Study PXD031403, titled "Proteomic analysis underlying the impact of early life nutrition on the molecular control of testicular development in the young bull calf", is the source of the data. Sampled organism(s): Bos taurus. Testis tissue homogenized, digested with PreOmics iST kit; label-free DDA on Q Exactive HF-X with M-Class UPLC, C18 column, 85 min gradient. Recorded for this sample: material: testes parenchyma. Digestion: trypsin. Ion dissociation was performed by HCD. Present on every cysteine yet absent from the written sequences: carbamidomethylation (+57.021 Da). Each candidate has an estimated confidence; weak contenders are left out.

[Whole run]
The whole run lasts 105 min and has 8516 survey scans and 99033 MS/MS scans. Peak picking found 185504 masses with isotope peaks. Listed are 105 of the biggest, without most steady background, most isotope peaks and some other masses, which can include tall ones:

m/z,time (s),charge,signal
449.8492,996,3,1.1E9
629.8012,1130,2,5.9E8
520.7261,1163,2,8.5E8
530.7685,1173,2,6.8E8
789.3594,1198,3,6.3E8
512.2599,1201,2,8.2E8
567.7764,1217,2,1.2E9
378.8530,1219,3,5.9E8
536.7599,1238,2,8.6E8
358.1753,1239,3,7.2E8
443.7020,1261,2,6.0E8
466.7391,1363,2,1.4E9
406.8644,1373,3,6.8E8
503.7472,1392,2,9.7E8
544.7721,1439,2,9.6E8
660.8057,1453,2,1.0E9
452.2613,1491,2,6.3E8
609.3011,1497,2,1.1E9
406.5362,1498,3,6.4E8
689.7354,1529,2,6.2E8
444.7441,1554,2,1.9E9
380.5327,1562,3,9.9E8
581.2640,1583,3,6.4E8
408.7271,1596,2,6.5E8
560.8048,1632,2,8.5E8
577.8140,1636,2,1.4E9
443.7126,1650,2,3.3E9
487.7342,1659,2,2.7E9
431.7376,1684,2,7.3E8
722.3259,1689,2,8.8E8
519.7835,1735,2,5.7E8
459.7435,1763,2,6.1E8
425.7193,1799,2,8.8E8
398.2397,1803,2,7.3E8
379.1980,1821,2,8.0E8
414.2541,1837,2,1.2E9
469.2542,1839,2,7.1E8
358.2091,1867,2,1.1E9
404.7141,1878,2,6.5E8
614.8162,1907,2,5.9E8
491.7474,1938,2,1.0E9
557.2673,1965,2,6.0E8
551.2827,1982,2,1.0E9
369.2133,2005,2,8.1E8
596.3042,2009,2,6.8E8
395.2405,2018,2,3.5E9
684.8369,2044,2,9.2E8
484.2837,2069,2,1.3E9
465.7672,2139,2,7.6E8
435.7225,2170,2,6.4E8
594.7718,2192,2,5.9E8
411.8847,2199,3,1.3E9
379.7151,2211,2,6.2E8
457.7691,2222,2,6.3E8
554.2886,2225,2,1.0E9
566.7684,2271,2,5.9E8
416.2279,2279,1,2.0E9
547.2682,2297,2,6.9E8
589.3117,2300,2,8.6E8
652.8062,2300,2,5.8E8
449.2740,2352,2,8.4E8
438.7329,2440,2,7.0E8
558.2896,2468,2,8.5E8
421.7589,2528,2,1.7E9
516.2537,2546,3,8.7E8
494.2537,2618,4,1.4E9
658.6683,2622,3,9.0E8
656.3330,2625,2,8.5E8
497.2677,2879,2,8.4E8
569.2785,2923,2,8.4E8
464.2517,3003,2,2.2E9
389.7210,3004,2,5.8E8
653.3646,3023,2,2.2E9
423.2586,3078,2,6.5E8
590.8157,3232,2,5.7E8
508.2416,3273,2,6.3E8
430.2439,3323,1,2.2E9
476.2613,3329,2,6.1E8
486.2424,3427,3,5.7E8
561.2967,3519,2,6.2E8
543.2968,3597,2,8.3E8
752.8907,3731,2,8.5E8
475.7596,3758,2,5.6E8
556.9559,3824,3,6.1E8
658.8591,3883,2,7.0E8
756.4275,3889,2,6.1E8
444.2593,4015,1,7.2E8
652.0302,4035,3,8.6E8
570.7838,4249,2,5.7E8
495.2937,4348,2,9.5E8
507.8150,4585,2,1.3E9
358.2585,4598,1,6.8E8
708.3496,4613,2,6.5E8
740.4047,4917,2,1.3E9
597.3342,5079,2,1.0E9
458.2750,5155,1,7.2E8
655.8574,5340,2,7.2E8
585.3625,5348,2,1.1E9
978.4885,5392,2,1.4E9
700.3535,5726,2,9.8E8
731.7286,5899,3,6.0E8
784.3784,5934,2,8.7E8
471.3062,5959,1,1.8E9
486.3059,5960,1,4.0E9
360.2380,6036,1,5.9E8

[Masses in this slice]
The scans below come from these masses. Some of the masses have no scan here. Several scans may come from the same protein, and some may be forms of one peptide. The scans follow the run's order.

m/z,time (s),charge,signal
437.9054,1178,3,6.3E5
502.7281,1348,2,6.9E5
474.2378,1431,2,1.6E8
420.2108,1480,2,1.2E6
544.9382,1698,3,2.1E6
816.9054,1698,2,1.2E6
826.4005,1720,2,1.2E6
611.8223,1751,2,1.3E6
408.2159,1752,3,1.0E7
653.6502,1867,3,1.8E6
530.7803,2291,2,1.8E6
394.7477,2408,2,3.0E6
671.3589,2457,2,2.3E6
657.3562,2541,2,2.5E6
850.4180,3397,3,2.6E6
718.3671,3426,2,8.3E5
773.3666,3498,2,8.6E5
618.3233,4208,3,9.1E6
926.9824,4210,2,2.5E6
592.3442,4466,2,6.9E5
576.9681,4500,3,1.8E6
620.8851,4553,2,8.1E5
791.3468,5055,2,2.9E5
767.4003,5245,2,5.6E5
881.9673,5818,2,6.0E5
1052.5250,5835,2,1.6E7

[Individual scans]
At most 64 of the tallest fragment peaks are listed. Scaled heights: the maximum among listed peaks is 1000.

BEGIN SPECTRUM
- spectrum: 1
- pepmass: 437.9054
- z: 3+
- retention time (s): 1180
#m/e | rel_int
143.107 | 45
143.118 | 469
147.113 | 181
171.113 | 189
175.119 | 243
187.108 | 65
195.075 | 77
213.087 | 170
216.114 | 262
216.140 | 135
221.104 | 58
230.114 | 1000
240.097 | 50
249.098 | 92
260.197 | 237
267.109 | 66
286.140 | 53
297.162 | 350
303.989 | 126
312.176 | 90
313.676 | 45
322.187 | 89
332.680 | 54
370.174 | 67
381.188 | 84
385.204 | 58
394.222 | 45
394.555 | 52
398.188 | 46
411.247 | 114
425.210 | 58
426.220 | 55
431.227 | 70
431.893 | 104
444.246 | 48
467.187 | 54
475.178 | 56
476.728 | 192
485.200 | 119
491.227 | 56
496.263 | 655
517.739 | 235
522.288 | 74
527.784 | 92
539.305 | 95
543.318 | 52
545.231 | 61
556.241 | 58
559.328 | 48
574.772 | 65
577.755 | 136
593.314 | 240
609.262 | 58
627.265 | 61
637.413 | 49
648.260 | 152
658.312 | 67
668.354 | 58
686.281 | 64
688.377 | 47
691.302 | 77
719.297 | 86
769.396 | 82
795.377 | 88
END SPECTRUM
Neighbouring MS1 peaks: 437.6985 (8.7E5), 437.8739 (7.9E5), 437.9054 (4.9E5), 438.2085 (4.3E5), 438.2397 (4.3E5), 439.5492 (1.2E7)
Ions assigned: 175.119 is y1+ +R, 312.176 is y2+ +H, 411.247 is y3+ +V, 539.305 is y4+ +Q, 668.354 is y5+ +E, 769.396 is y6+ +T, 385.204 is y6++, 444.246 is b4+, 543.318 is b5+ +V, 394.222 is y3-NH3+, 426.220 is y7-NH3++, 313.676 is b6-H2O++
Leading candidate: KVDTVTEQVHR [90%]
Source protein: Dystonin (DST, A0AAA9SCC2)

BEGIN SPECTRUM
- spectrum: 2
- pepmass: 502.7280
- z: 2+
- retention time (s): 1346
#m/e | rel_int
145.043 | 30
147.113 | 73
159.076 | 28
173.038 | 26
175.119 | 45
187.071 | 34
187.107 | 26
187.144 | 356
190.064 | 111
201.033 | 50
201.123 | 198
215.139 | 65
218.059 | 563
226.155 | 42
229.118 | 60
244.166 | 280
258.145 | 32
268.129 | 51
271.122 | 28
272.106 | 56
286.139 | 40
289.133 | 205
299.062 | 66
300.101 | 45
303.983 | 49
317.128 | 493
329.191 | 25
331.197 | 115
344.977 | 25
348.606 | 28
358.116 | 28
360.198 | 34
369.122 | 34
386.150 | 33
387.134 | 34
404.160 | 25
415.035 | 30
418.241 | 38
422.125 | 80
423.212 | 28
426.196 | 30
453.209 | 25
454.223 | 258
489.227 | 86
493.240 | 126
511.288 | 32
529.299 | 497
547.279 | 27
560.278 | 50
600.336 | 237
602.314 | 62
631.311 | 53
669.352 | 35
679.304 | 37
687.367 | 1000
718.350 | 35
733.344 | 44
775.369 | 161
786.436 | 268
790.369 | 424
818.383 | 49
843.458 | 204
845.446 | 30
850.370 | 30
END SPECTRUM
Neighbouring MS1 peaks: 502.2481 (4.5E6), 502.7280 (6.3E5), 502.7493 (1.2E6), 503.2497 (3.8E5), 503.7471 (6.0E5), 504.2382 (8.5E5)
Ions assigned: no assignments
Leading candidate: no reliable match

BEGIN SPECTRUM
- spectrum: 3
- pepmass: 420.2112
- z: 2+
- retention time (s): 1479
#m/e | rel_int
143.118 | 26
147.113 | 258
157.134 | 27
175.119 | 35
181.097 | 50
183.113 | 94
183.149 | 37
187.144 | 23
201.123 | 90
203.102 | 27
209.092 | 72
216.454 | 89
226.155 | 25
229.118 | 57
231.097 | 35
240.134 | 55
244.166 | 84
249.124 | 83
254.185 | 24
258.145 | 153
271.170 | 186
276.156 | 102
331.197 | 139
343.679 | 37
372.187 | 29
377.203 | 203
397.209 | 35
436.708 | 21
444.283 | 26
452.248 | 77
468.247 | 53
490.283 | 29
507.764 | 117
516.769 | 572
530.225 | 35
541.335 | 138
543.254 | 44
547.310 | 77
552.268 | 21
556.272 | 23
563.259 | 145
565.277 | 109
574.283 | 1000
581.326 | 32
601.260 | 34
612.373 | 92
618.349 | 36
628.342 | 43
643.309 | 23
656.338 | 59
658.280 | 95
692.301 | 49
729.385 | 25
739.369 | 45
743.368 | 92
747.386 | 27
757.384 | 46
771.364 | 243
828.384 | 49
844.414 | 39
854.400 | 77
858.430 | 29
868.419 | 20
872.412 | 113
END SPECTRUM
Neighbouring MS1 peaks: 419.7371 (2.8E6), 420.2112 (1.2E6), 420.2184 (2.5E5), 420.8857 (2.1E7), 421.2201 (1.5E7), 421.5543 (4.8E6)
Ions assigned: 147.113 is y1+ +K, 397.209 is y3+ +SY, 468.247 is y4+ +A, 581.326 is y5+ +L, 231.097 is a2+
Leading candidate: EELASYK [65%]
Source protein: A-kinase anchoring protein 9 (AKAP9, A0A3Q1MK49), if the peptide is right
Likely interfering peptide: LDEREAGITEK, 3+, precursor 420.89. Ions: 229.118 is b2+, 276.156 is y2+, 377.203 is y3+, 490.283 is y4+, 547.310 is y5+, 618.349 is y6+, 643.309 is b5+, 747.386 is y7+, 771.364 is b7+

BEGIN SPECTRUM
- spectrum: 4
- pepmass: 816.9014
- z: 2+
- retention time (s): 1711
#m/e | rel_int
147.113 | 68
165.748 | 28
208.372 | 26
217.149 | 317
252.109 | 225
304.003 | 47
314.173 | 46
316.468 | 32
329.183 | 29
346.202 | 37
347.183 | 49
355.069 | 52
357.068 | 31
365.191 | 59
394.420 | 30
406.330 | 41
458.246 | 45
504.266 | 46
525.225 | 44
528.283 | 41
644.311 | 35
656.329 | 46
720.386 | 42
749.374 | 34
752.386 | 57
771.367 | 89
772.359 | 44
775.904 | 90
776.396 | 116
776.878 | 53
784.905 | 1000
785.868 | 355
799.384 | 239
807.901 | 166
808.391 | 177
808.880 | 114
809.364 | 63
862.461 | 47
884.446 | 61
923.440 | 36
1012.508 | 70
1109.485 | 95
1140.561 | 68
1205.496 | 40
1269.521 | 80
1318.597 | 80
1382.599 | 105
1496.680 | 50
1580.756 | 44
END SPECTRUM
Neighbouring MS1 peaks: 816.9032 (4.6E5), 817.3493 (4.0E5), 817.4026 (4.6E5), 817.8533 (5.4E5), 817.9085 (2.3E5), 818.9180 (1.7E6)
Ions assigned: 147.113 is y1+ +K, 749.374 is y6+, 862.461 is y7+ +L, 752.386 is y12++, 528.283 is b4+, 656.329 is b5+ +Q, 771.367 is b6+ +D, 884.446 is b7+ +L, 1012.508 is b8+ +Q, 1140.561 is b9+ +Q, 644.311 is b10++ +M[Oxidation], 329.183 is y3-NH3+, 720.386 is y12-CH4SO++, 784.905 is prec-CH4SO++, 807.901 is prec-H2O++, 808.391 is prec-NH3++
Leading candidate: ERLEQDLQQM[Oxidation]QAK [99%]
Source protein: Nucleoprotein TPR (TPR, A0AAA9T4R9)

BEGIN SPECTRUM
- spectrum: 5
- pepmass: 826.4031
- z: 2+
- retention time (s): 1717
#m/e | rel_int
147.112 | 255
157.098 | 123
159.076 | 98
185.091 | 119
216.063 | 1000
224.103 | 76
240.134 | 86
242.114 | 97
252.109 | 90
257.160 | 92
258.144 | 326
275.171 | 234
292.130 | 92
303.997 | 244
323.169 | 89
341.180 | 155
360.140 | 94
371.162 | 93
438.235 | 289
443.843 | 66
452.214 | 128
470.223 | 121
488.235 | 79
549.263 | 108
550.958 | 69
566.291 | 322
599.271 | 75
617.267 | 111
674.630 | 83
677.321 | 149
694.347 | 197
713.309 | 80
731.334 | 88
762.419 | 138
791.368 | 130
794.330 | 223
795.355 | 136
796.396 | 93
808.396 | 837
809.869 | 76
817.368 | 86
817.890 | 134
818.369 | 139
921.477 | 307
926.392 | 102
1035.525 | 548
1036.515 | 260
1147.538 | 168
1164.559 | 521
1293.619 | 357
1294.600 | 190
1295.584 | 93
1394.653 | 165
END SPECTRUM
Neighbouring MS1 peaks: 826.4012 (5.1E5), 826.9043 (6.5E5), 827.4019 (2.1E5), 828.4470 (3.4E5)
Ions assigned: 147.112 is y1+ +K, 275.171 is y2+ +Q, 438.235 is y3+ +Y, 566.291 is y4+ +Q, 694.347 is y5+ +Q, 808.396 is y6+ +N, 921.477 is y7+ +L, 1035.525 is y8+ +N, 1164.559 is y9+ +E, 1293.619 is y10+ +E, 1394.653 is y11+ +T, 157.098 is b2+ +VG, 258.144 is b3+ +T, 488.235 is b5+ +TE, 617.267 is b6+ +E, 257.160 is y2-H2O+, 549.263 is y4-NH3+, 677.321 is y5-NH3+, 791.368 is y6-NH3+, 1147.538 is y9-NH3+, 240.134 is b3-H2O+, 341.180 is b4-H2O+, 470.223 is b5-H2O+, 599.271 is b6-H2O+, 713.309 is b7-H2O+, 817.890 is prec-NH3++, 159.076 is internal-GT, 292.130 is internal-QY, 360.140 is internal-TEE
Leading candidate: VGTTEENLNQQYQK [99%]
Source protein: Dystonin (DST, A0AAA9SCC2)

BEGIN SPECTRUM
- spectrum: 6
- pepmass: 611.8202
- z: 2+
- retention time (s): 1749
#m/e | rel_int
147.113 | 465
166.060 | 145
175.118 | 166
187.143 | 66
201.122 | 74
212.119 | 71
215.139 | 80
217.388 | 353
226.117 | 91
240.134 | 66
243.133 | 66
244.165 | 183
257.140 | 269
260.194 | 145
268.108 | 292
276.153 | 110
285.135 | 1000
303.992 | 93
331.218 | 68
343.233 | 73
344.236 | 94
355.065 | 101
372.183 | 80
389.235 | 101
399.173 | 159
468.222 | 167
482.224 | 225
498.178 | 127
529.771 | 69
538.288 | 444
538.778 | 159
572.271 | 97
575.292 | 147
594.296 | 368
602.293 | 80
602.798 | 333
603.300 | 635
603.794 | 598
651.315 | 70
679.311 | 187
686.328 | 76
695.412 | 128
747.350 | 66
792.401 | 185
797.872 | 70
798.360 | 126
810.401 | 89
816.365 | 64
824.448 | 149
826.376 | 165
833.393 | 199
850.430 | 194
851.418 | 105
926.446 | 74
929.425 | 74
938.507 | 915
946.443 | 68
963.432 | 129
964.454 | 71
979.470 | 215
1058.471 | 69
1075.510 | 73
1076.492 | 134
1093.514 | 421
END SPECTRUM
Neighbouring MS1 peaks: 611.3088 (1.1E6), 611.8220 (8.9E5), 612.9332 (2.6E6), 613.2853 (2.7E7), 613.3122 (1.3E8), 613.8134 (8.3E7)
Ions assigned: 147.113 is y1+ +K, 260.194 is y2+ +I, 695.412 is y6+, 824.448 is y7+ +E, 938.507 is y8+ +N, 538.288 is y9++ +H, 285.135 is b2+ +FH, 399.173 is b3+ +N, 826.376 is b7+, 963.432 is b8+ +H, 482.224 is b8++, 538.778 is b9++ +I, 529.771 is b9-H2O++, 257.140 is a2+, 603.300 is prec-NH3++, 215.139 is internal-EL-CO, 243.133 is internal-EL
Leading candidate: FHNELNAHIK [99%]
Source protein: Nucleoprotein TPR (TPR, A0AAA9T4R9)
Likely interfering peptide: KNEFQGELEK, 2+, precursor 611.31. Ions: 276.153 is y2+, 372.183 is b3+, 389.235 is y3+, 850.430 is y7+, 979.470 is y8+, 1093.514 is y9+

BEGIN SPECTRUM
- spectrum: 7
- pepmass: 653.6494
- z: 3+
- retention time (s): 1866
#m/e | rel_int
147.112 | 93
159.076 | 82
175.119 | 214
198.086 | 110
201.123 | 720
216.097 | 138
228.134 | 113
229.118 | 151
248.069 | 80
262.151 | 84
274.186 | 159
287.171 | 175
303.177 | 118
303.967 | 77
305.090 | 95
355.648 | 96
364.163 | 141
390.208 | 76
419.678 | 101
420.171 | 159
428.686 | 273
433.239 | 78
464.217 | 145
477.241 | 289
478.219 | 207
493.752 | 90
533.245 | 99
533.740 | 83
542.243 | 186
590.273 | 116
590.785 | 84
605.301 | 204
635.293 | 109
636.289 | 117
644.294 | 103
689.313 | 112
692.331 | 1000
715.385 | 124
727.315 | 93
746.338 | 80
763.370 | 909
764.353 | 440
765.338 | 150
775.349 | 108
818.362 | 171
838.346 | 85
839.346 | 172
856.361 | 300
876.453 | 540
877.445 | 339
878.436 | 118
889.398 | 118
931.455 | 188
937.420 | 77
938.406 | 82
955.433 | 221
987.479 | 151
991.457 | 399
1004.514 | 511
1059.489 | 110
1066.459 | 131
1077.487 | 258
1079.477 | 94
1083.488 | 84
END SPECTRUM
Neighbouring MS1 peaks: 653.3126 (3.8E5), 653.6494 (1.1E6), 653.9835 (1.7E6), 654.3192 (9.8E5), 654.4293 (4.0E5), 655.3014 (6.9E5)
Ions assigned: 175.119 is y1+ +R, 303.177 is y2+ +Q, 390.208 is y3+ +S, 477.241 is y4+ +S, 605.301 is y5+ +Q, 692.331 is y6+ +S, 763.370 is y7+ +A, 876.453 is y8+ +L, 1004.514 is y9+ +Q, 727.315 is b6+, 364.163 is b6++, 856.361 is b7+ +E, 428.686 is b7++, 955.433 is b8+ +V, 478.219 is b8++, 1083.488 is b9+ +Q, 542.243 is b9++, 746.338 is y7-NH3+, 987.479 is y9-NH3+, 493.752 is y9-H2O++, 355.648 is b6-NH3++, 838.346 is b7-H2O+, 419.678 is b7-H2O++, 420.171 is b7-NH3++, 937.420 is b8-H2O+, 938.406 is b8-NH3+, 1066.459 is b9-NH3+, 533.245 is b9-H2O++, 533.740 is b9-NH3++, 590.273 is b10-NH3++, 159.076 is internal-AS, 198.086 is internal-SQ-H2O, 201.123 is internal-LS, 216.097 is internal-SQ, 228.134 is internal-VQ, 229.118 is internal-EV
Leading candidate: QHLSNM[Oxidation]EVQLASQSSQR [99%]
Source protein: Nucleoprotein TPR (TPR, A0AAA9T4R9)

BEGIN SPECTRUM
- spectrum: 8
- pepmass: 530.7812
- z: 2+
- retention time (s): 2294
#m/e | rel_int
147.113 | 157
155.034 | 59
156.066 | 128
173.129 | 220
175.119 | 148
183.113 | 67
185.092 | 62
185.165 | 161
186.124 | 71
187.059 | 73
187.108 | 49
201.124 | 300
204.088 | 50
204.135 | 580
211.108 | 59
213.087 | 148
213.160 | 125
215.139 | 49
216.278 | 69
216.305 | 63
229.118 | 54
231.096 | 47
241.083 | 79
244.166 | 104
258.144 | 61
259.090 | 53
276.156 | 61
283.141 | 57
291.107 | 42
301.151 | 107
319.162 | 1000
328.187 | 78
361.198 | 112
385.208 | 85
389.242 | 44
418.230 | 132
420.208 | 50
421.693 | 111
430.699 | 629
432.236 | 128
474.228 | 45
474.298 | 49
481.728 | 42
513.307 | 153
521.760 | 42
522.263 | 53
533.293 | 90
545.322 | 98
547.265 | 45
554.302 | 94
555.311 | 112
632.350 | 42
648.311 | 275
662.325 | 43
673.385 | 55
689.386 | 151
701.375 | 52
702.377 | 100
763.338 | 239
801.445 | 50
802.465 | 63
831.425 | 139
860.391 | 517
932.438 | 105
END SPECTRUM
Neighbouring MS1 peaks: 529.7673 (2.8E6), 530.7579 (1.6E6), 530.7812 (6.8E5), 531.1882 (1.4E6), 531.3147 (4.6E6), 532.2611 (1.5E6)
Ions assigned: 147.113 is y1+ +K, 276.156 is y2+ +E, 420.208 is y4+ +SG, 533.293 is y5+ +I, 632.350 is y6+ +V, 689.386 is y7+ +G, 802.465 is y8+ +I, 259.090 is b2+ +EE, 258.144 is y2-H2O+, 241.083 is b2-H2O+, 231.096 is a2+, 522.263 is prec-NH3++
Leading candidate: EEIGVISGEK [90%]
Source protein: A-kinase anchoring protein 9 (AKAP9, A0A3Q1MK49)
Likely interfering peptide: VTPDTDWAR, 2+, precursor 530.76. Ions: 175.119 is y1+, 201.124 is b2+, 432.236 is y3+, 547.265 is y4+, 648.311 is y5+, 763.338 is y6+, 860.391 is y7+

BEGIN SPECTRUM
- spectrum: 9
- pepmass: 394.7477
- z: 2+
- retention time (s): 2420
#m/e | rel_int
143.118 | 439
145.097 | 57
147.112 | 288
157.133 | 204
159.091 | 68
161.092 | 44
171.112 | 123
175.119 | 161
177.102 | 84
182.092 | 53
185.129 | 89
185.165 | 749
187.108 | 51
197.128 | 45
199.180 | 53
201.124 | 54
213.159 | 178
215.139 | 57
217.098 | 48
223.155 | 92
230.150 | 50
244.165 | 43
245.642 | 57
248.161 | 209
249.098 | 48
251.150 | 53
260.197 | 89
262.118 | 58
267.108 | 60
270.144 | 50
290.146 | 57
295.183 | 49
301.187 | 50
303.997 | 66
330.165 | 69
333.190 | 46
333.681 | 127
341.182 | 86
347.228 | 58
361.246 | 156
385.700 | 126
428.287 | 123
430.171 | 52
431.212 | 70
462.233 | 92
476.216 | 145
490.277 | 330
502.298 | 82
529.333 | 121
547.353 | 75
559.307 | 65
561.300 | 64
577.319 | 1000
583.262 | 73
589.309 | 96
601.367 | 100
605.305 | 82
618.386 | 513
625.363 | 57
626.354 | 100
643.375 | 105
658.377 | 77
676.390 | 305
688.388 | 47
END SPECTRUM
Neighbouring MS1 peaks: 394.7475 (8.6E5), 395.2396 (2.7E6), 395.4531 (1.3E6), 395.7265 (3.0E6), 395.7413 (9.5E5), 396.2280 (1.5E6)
Ions assigned: 147.112 is y1+ +K, 260.197 is y2+ +I, 347.228 is y3+ +S, 618.386 is y6+ +ASL, 171.112 is b2+ +AV, 529.333 is y5-H2O+, 143.118 is a2+
Leading candidate: AVASLSIK [98%]
Source protein: Nucleoprotein TPR (TPR, A0AAA9T4R9)

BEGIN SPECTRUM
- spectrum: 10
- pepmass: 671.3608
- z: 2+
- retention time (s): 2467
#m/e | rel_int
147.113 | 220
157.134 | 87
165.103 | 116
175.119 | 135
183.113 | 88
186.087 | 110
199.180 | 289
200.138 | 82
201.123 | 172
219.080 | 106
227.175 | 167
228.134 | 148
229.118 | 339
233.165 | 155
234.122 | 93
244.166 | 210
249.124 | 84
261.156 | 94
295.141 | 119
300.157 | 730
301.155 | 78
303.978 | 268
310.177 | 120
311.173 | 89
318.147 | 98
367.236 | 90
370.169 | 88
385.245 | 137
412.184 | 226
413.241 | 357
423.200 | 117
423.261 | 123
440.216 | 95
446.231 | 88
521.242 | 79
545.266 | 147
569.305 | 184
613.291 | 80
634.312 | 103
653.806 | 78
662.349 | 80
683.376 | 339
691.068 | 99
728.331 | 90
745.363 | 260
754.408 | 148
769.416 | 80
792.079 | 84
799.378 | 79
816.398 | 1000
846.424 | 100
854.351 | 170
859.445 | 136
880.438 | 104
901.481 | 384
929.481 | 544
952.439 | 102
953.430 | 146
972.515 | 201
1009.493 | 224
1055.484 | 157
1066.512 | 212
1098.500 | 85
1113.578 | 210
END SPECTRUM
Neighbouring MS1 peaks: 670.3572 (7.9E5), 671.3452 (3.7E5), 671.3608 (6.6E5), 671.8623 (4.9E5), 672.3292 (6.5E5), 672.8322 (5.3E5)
Ions assigned: 147.113 is y1+ +K, 261.156 is y2+ +N, 745.363 is y7+, 816.398 is y8+ +A, 929.481 is y9+ +I, 229.118 is b2+ +LD, 300.157 is b3+ +A, 413.241 is b4+ +L, 728.331 is y7-NH3+, 799.378 is y8-NH3+, 201.123 is a2+, 385.245 is a4+, 662.349 is prec-H2O++
Leading candidate: LDALIANNANANK [99%]
Source protein: Dystonin (DST, A0AAA9SCC2)

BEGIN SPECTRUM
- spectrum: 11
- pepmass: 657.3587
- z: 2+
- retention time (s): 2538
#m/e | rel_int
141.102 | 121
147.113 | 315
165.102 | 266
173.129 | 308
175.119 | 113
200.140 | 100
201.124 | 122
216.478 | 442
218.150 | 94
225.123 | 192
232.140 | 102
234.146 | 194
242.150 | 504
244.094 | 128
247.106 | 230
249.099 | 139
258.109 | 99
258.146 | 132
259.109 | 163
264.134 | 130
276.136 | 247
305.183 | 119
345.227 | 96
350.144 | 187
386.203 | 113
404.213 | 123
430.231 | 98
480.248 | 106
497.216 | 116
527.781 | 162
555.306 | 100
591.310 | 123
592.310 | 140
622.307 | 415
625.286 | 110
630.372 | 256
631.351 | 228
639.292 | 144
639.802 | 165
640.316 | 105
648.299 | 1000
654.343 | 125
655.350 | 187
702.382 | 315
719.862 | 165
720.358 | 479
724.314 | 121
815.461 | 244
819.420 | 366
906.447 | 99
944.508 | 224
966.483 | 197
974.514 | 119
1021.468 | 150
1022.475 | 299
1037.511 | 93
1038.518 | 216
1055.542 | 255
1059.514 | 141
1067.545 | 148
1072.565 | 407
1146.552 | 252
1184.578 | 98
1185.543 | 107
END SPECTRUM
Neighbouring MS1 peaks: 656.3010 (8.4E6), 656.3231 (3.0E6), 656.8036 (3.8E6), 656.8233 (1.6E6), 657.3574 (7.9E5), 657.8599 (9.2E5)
Ions assigned: 147.113 is y1+ +K, 404.213 is y3+ +EQ, 631.351 is y5+ +NI, 702.382 is y6+ +A, 815.461 is y7+ +L, 944.508 is y8+ +E, 1072.565 is y9+ +Q, 242.150 is b2+ +LQ, 258.146 is y2-NH3+, 386.203 is y3-H2O+, 1055.542 is y9-NH3+, 527.781 is y9-H2O++, 592.310 is y10-NH3++, 225.123 is b2-NH3+
Leading candidate: LQQELANIEQK [99%]
Source protein: A-kinase anchoring protein 9 (AKAP9, A0A3Q1MK49)

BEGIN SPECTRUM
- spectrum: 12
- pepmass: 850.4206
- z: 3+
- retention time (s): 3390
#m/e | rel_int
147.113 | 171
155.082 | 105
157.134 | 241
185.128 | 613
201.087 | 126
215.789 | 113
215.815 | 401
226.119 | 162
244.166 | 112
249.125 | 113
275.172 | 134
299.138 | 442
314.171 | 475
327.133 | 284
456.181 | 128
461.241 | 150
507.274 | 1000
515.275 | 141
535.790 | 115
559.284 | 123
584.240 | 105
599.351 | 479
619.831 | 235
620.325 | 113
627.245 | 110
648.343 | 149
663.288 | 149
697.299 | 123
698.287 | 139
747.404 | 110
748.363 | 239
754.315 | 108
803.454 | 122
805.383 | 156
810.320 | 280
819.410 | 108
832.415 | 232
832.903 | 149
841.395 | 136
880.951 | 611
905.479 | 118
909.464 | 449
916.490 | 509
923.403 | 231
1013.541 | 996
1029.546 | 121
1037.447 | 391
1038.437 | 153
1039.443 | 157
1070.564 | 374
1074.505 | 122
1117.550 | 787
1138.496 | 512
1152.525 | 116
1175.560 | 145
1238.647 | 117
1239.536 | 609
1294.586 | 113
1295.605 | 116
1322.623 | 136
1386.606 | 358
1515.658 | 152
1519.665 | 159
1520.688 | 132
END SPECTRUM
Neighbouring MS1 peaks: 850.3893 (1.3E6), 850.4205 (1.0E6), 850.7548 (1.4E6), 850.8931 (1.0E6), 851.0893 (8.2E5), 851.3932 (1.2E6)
Ions assigned: no assignments
Leading candidate: unknown

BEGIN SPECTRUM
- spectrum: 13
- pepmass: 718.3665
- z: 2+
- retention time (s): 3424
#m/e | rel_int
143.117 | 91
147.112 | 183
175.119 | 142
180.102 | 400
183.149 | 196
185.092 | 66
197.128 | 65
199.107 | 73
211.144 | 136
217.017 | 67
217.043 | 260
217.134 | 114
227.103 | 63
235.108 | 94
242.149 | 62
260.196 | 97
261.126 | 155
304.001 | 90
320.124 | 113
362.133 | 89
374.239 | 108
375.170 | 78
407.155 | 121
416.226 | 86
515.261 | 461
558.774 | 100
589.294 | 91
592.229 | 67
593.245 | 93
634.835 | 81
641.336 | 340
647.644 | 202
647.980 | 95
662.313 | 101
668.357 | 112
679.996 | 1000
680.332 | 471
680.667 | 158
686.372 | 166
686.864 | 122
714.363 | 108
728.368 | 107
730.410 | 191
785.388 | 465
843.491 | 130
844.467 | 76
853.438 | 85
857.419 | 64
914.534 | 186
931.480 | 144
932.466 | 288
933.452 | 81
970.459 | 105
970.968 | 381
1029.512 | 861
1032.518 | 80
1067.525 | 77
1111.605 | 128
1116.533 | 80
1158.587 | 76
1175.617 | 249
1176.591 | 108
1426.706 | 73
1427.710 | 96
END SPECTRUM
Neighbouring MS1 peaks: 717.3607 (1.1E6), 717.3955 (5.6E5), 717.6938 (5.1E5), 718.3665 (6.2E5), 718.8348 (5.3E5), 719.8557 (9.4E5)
Ions assigned: 147.112 is y1+ +K, 260.196 is y2+ +I, 374.239 is y3+ +N, 730.410 is y6+ +NEL, 843.491 is y7+ +I, 914.534 is y8+ +A, 1175.617 is y10+ +NM[Oxidation], 261.126 is b2+ +LM[Oxidation], 375.170 is b3+ +N, 593.245 is b5+ +M[Oxidation]A, 1111.605 is y10-CH4SO+, 1158.587 is y10-NH3+, 197.128 is b2-CH4SO+, 686.372 is prec-CH4SO++
Leading candidate: LM[Oxidation]NM[Oxidation]AINELNIK [90%]
Source protein: A-kinase anchoring protein 9 (AKAP9, A0A3Q1MK49)
Likely interfering peptide: GDFSPFGSPQGPSR, 2+, precursor 718.33. Ions: 175.119 is y1+, 320.124 is b3+, 407.155 is b4+, 416.226 is y4+, 641.336 is y6+, 728.368 is y7+, 785.388 is y8+, 1029.512 is y10+

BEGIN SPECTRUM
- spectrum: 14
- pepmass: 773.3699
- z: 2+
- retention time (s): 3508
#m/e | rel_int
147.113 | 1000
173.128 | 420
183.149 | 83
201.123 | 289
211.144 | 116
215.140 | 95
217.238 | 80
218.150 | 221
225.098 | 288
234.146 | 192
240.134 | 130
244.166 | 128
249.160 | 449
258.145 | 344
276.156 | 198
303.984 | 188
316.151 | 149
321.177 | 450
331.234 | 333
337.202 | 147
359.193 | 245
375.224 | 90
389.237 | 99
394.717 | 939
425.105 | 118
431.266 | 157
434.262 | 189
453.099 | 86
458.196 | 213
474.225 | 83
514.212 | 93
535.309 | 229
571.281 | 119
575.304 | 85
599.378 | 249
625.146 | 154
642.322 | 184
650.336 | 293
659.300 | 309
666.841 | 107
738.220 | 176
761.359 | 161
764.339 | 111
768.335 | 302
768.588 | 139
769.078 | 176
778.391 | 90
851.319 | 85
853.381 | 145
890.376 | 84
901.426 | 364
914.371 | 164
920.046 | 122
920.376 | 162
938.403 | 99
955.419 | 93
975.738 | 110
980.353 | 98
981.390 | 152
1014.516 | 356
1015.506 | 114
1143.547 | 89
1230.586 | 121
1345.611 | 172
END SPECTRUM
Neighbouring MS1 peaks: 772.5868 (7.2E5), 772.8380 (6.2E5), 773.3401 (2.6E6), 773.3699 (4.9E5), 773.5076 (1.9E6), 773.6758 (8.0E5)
Ions assigned: 147.113 is y1+ +K, 359.193 is y3+ +PD, 659.300 is y6+ +AND, 901.426 is y8+ +EI, 1014.516 is y9+ +L, 1143.547 is y10+ +E, 1230.586 is y11+ +S, 1345.611 is y12+ +D, 201.123 is b2+ +SL, 316.151 is b3+ +D, 514.212 is b5-H2O+, 173.128 is a2+
Leading candidate: SLDSELEIANDPDK [99%]
Source protein: Dystonin (DST, A0AAA9SCC2)

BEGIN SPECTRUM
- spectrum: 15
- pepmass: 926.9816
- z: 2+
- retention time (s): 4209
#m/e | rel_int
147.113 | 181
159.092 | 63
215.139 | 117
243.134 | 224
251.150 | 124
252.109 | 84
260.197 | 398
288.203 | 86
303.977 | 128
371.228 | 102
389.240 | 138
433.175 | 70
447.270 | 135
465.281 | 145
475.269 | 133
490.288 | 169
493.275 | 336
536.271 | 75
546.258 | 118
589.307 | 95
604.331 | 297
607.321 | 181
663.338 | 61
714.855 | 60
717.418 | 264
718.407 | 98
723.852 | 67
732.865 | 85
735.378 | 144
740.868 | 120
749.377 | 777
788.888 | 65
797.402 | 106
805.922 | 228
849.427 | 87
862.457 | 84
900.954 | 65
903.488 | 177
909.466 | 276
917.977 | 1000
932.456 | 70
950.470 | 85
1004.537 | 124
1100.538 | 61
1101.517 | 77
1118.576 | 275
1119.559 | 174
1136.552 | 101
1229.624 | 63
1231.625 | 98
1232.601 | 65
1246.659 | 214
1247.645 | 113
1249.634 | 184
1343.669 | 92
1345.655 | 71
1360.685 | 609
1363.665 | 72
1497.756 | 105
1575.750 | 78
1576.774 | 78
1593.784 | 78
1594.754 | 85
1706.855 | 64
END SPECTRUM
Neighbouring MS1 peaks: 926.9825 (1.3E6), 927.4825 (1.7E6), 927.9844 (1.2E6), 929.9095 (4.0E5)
Ions assigned: 147.113 is y1+ +K, 260.197 is y2+ +L, 389.240 is y3+ +E, 490.288 is y4+ +T, 604.331 is y5+ +N, 717.418 is y6+ +L, 903.488 is y7+ +W, 1004.537 is y8+ +T, 1118.576 is y9+ +N, 1246.659 is y10+ +Q, 1360.685 is y11+ +N, 1497.756 is y12+ +H, 749.377 is y12++, 805.922 is y13++ +L, 862.457 is y14++ +L, 243.134 is b2+ +EL, 493.275 is b4+ +LH, 607.321 is b5+ +N, 735.378 is b6+ +Q, 849.427 is b7+ +N, 950.470 is b8+ +T, 1136.552 is b9+ +W, 1249.634 is b10+ +L, 1363.665 is b11+ +N, 732.865 is b12++ +T, 1593.784 is b13+ +E, 1706.855 is b14+ +L, 371.228 is y3-H2O+, 1229.624 is y10-NH3+, 1343.669 is y11-NH3+, 740.868 is y12-NH3++, 475.269 is b4-H2O+, 589.307 is b5-H2O+, 932.456 is b8-H2O+, 1231.625 is b10-H2O+, 1232.601 is b10-NH3+, 1345.655 is b11-H2O+, 723.852 is b12-H2O++, 1575.750 is b13-H2O+, 215.139 is a2+, 465.281 is a4+, 917.977 is prec-H2O++, 251.150 is internal-LH, 252.109 is internal-HN, 159.092 is Imm-W
Leading candidate: ELLHNQNTWLNTELK [99%]
Source protein: Nucleoprotein TPR (TPR, A0AAA9T4R9)

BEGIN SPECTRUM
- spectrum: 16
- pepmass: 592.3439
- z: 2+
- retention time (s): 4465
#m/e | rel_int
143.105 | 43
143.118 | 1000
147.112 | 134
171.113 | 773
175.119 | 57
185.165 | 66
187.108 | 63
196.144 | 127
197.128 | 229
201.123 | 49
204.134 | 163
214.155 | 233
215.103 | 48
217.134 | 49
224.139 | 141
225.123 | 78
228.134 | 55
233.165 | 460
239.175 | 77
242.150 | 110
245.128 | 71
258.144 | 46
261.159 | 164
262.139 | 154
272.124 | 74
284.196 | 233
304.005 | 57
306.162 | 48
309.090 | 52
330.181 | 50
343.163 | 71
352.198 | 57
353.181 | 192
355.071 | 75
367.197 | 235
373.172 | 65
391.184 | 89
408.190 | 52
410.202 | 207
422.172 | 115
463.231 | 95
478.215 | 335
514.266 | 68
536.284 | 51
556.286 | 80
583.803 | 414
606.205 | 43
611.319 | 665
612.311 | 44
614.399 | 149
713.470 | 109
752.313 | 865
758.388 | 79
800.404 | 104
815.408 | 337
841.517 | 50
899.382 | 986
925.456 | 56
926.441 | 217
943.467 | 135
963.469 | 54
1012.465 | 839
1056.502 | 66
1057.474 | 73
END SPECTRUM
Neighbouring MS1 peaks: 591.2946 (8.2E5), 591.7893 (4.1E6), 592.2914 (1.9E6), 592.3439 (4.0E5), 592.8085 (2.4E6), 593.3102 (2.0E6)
Ions assigned: 175.119 is y1+ +R, 614.399 is y6+, 713.470 is y7+ +V, 841.517 is y8+ +Q, 272.124 is b3+ +GVD, 343.163 is b4+ +A
Leading candidate: GVDAQVAALIAR [90%]
Source protein: Mesothelin (MSLN, A6QP39)

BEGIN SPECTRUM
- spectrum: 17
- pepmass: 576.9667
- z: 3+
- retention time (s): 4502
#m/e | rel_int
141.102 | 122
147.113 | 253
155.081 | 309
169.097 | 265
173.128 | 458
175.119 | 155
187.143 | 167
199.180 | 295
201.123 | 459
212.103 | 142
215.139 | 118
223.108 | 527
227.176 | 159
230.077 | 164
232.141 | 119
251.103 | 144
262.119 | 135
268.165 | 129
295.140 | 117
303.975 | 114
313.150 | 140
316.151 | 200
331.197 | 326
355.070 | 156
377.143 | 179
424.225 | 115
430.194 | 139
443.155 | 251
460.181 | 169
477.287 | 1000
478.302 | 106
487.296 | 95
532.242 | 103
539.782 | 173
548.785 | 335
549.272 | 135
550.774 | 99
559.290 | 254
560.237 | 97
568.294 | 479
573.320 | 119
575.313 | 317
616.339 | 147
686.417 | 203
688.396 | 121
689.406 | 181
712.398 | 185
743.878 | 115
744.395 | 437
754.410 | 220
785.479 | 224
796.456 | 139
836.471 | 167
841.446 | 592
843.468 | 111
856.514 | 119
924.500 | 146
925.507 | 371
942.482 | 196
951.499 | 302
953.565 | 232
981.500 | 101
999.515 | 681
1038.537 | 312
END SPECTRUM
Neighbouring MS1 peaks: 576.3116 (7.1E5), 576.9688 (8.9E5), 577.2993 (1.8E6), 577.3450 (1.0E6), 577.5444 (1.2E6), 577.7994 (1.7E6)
Ions assigned: 175.119 is y1+ +R, 487.296 is y4+ +ALQ, 616.339 is y5+ +E, 744.395 is y6+ +Q, 843.468 is y7+ +V, 215.139 is b2+ +TL, 187.143 is a2+
Leading candidate: TLNSVQNEVQEALQR [90%]
Source protein: Nucleoprotein TPR (TPR, A0AAA9T4R9)
Likely interfering peptide: GPGTSFEFALK, 2+, precursor 577.30. Ions: 147.113 is y1+, 155.081 is b2+, 212.103 is b3+, 313.150 is b4+, 478.302 is y4+, 754.410 is y6+, 841.446 is y7+, 999.515 is y9+

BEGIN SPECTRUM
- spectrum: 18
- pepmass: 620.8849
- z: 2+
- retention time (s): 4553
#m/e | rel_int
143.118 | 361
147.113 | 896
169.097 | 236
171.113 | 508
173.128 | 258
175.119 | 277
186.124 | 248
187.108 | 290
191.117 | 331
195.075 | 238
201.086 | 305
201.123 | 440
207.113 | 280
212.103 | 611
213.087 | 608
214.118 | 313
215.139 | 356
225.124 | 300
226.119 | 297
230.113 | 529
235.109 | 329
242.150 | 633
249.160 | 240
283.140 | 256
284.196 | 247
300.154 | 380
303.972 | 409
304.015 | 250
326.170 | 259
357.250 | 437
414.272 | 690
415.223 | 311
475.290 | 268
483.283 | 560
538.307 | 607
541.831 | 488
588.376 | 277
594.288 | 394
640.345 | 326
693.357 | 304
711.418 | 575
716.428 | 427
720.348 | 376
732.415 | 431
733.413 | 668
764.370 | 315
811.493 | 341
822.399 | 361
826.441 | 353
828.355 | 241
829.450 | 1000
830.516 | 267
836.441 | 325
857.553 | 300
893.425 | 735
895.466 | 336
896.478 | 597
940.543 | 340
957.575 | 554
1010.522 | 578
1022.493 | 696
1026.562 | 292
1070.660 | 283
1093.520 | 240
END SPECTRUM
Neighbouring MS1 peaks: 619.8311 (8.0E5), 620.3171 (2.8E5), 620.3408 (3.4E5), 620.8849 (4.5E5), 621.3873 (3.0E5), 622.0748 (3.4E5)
Ions assigned: 147.113 is y1+ +K, 475.290 is y4+ +NTI, 588.376 is y5+ +L, 716.428 is y6+ +Q, 957.575 is y8+ +QL, 1070.660 is y9+ +L, 171.113 is b2+ +VA, 284.196 is b3+ +L, 811.493 is y7-H2O+, 940.543 is y8-NH3+, 143.118 is a2+
Leading candidate: VALQLQLNTIK [99%]
Source protein: Dystonin (DST, A0AAA9SCC2)

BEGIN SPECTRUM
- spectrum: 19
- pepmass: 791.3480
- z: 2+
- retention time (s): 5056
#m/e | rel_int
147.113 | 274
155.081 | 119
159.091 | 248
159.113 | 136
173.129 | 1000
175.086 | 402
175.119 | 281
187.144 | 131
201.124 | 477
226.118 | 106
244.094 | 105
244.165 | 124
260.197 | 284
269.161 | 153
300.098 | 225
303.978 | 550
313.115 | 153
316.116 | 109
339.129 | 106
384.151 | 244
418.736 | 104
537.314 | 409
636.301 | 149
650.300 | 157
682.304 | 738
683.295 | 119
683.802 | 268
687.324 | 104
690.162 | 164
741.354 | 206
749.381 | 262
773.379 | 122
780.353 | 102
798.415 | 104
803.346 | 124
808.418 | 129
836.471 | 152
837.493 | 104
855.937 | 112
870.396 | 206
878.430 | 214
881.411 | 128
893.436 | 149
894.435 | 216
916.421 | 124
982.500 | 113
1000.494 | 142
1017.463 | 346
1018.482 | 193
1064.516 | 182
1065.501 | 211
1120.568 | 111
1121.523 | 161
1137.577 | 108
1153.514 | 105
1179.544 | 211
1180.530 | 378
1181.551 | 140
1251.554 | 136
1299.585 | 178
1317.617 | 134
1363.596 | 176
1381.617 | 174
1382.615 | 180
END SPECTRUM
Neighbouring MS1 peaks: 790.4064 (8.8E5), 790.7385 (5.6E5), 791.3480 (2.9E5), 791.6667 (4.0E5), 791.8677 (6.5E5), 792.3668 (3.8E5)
Ions assigned: 147.113 is y1+ +K, 741.354 is y6+, 870.396 is y7+ +E, 1017.463 is y8+ +F, 1180.530 is y9+ +Y, 1251.554 is y10+ +A, 244.094 is b2+ +EN, 201.124 is y2-NH3+, 313.115 is b3-H2O+, 384.151 is b4-H2O+
Leading candidate: ENSAYFEFFNDAK [99%]
Source protein: Dystonin (DST, A0AAA9SCC2)

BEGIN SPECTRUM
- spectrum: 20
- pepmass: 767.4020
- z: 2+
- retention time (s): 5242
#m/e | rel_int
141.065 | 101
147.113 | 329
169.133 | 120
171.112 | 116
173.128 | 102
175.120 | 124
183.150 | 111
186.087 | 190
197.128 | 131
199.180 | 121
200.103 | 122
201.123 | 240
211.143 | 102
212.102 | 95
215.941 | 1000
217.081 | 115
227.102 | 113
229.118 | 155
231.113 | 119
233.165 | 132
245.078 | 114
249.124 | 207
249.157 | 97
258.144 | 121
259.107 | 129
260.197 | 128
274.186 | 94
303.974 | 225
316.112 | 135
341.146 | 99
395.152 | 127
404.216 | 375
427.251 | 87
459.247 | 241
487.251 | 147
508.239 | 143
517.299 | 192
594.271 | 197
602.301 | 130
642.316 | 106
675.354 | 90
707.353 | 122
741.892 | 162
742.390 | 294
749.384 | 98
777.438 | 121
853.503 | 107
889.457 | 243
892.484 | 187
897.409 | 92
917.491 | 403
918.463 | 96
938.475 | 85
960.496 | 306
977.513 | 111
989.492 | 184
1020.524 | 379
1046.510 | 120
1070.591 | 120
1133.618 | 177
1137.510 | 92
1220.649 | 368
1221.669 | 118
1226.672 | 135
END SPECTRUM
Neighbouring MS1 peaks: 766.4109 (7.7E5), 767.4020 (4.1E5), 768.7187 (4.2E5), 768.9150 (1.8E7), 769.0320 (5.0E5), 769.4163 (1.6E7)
Ions assigned: 147.113 is y1+ +K, 404.216 is y4+ +GAE, 517.299 is y5+ +I, 777.438 is y7+ +FL, 892.484 is y8+ +D, 1020.524 is y9+ +Q, 1133.618 is y10+ +L, 1220.649 is y11+ +S, 186.087 is b3+ +GGA, 642.316 is b7+, 258.144 is y2-H2O+
Leading candidate: GGAQSLQDFLIGAEK [99%]
Source protein: Dystonin (DST, A0AAA9SCC2)

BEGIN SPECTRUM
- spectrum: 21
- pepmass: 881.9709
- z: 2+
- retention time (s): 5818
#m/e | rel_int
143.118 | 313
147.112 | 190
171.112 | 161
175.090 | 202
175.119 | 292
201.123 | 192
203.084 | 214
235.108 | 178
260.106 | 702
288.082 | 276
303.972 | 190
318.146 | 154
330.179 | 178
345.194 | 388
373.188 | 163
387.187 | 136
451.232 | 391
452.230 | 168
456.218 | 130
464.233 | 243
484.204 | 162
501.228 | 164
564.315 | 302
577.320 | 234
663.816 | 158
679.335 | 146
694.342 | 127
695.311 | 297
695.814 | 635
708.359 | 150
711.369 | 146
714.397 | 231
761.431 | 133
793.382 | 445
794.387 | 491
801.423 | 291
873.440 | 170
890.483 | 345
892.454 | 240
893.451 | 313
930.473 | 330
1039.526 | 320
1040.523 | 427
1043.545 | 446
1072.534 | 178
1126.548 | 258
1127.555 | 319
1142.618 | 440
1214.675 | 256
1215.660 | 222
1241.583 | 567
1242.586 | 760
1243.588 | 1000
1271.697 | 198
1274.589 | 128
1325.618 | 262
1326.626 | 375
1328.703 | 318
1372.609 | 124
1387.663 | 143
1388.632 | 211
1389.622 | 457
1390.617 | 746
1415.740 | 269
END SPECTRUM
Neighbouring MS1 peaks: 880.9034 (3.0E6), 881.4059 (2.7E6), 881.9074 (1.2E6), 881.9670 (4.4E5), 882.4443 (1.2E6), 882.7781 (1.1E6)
Ions assigned: 147.112 is y1+ +K, 464.233 is y4+ +TSE, 577.320 is y5+ +I, 761.431 is y7+ +AI, 890.483 is y8+ +E, 1214.675 is y11+ +PNI, 1271.697 is y12+ +G, 1328.703 is y13+ +G, 1415.740 is y14+ +S, 708.359 is y14++, 235.108 is b2+ +FS, 873.440 is b9+, 330.179 is b3-H2O+
Leading candidate: FSLSGGPNIEAIITSEK [90%]
Source protein: A-kinase anchoring protein 9 (AKAP9, A0A3Q1MK49)

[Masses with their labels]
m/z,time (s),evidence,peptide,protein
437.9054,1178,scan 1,KVDTVTEQVHR,DST
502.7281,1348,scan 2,unassigned,-
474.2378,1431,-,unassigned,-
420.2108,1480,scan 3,EELASYK (uncertain),"AKAP9, if the peptide is right"
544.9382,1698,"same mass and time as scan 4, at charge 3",ERLEQDLQQM[Oxidation]QAK,TPR
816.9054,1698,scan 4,ERLEQDLQQM[Oxidation]QAK,TPR
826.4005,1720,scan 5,VGTTEENLNQQYQK,DST
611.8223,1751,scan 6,FHNELNAHIK,TPR
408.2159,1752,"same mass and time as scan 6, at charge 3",FHNELNAHIK,TPR
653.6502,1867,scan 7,QHLSNM[Oxidation]EVQLASQSSQR,TPR
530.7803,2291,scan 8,EEIGVISGEK,AKAP9
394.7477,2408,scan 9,AVASLSIK,TPR
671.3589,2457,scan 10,LDALIANNANANK,DST
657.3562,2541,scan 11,LQQELANIEQK,AKAP9
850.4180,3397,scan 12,unassigned,-
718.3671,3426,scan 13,LM[Oxidation]NM[Oxidation]AINELNIK,AKAP9
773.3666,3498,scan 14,SLDSELEIANDPDK,DST
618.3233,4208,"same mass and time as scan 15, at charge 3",ELLHNQNTWLNTELK,TPR
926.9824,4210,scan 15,ELLHNQNTWLNTELK,TPR
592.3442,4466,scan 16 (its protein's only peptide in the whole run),GVDAQVAALIAR,MSLN (rests on one peptide)
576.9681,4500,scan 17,TLNSVQNEVQEALQR,TPR
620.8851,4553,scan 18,VALQLQLNTIK,DST
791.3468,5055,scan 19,ENSAYFEFFNDAK,DST
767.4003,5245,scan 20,GGAQSLQDFLIGAEK,DST
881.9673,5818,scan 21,FSLSGGPNIEAIITSEK,AKAP9
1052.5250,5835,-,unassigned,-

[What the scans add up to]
- Scans 1, 5, 10, 14, 18, 19 and 20: 7 peptides of Dystonin (DST, A0AAA9SCC2). These scans cover residues 899-911, 2564-2578, 3915-3928, 5005-5015, 5124-5134, 5303-5315 and 6808-6821 of its 7665 residues.
- Scans 4, 6, 7, 9, 15 and 17: 6 peptides of Nucleoprotein TPR (TPR, A0AAA9T4R9). These scans cover residues 264-278, 351-360, 526-533, 980-996, 1113-1127 and 1358-1370 of its 2436 residues.
- Scans 8, 11, 13 and 21: 4 peptides of A-kinase anchoring protein 9 (AKAP9, A0A3Q1MK49). These scans cover residues 643-654, 667-676, 2501-2511 and 3779-3795 of its 4049 residues. Scan 3 may belong here too.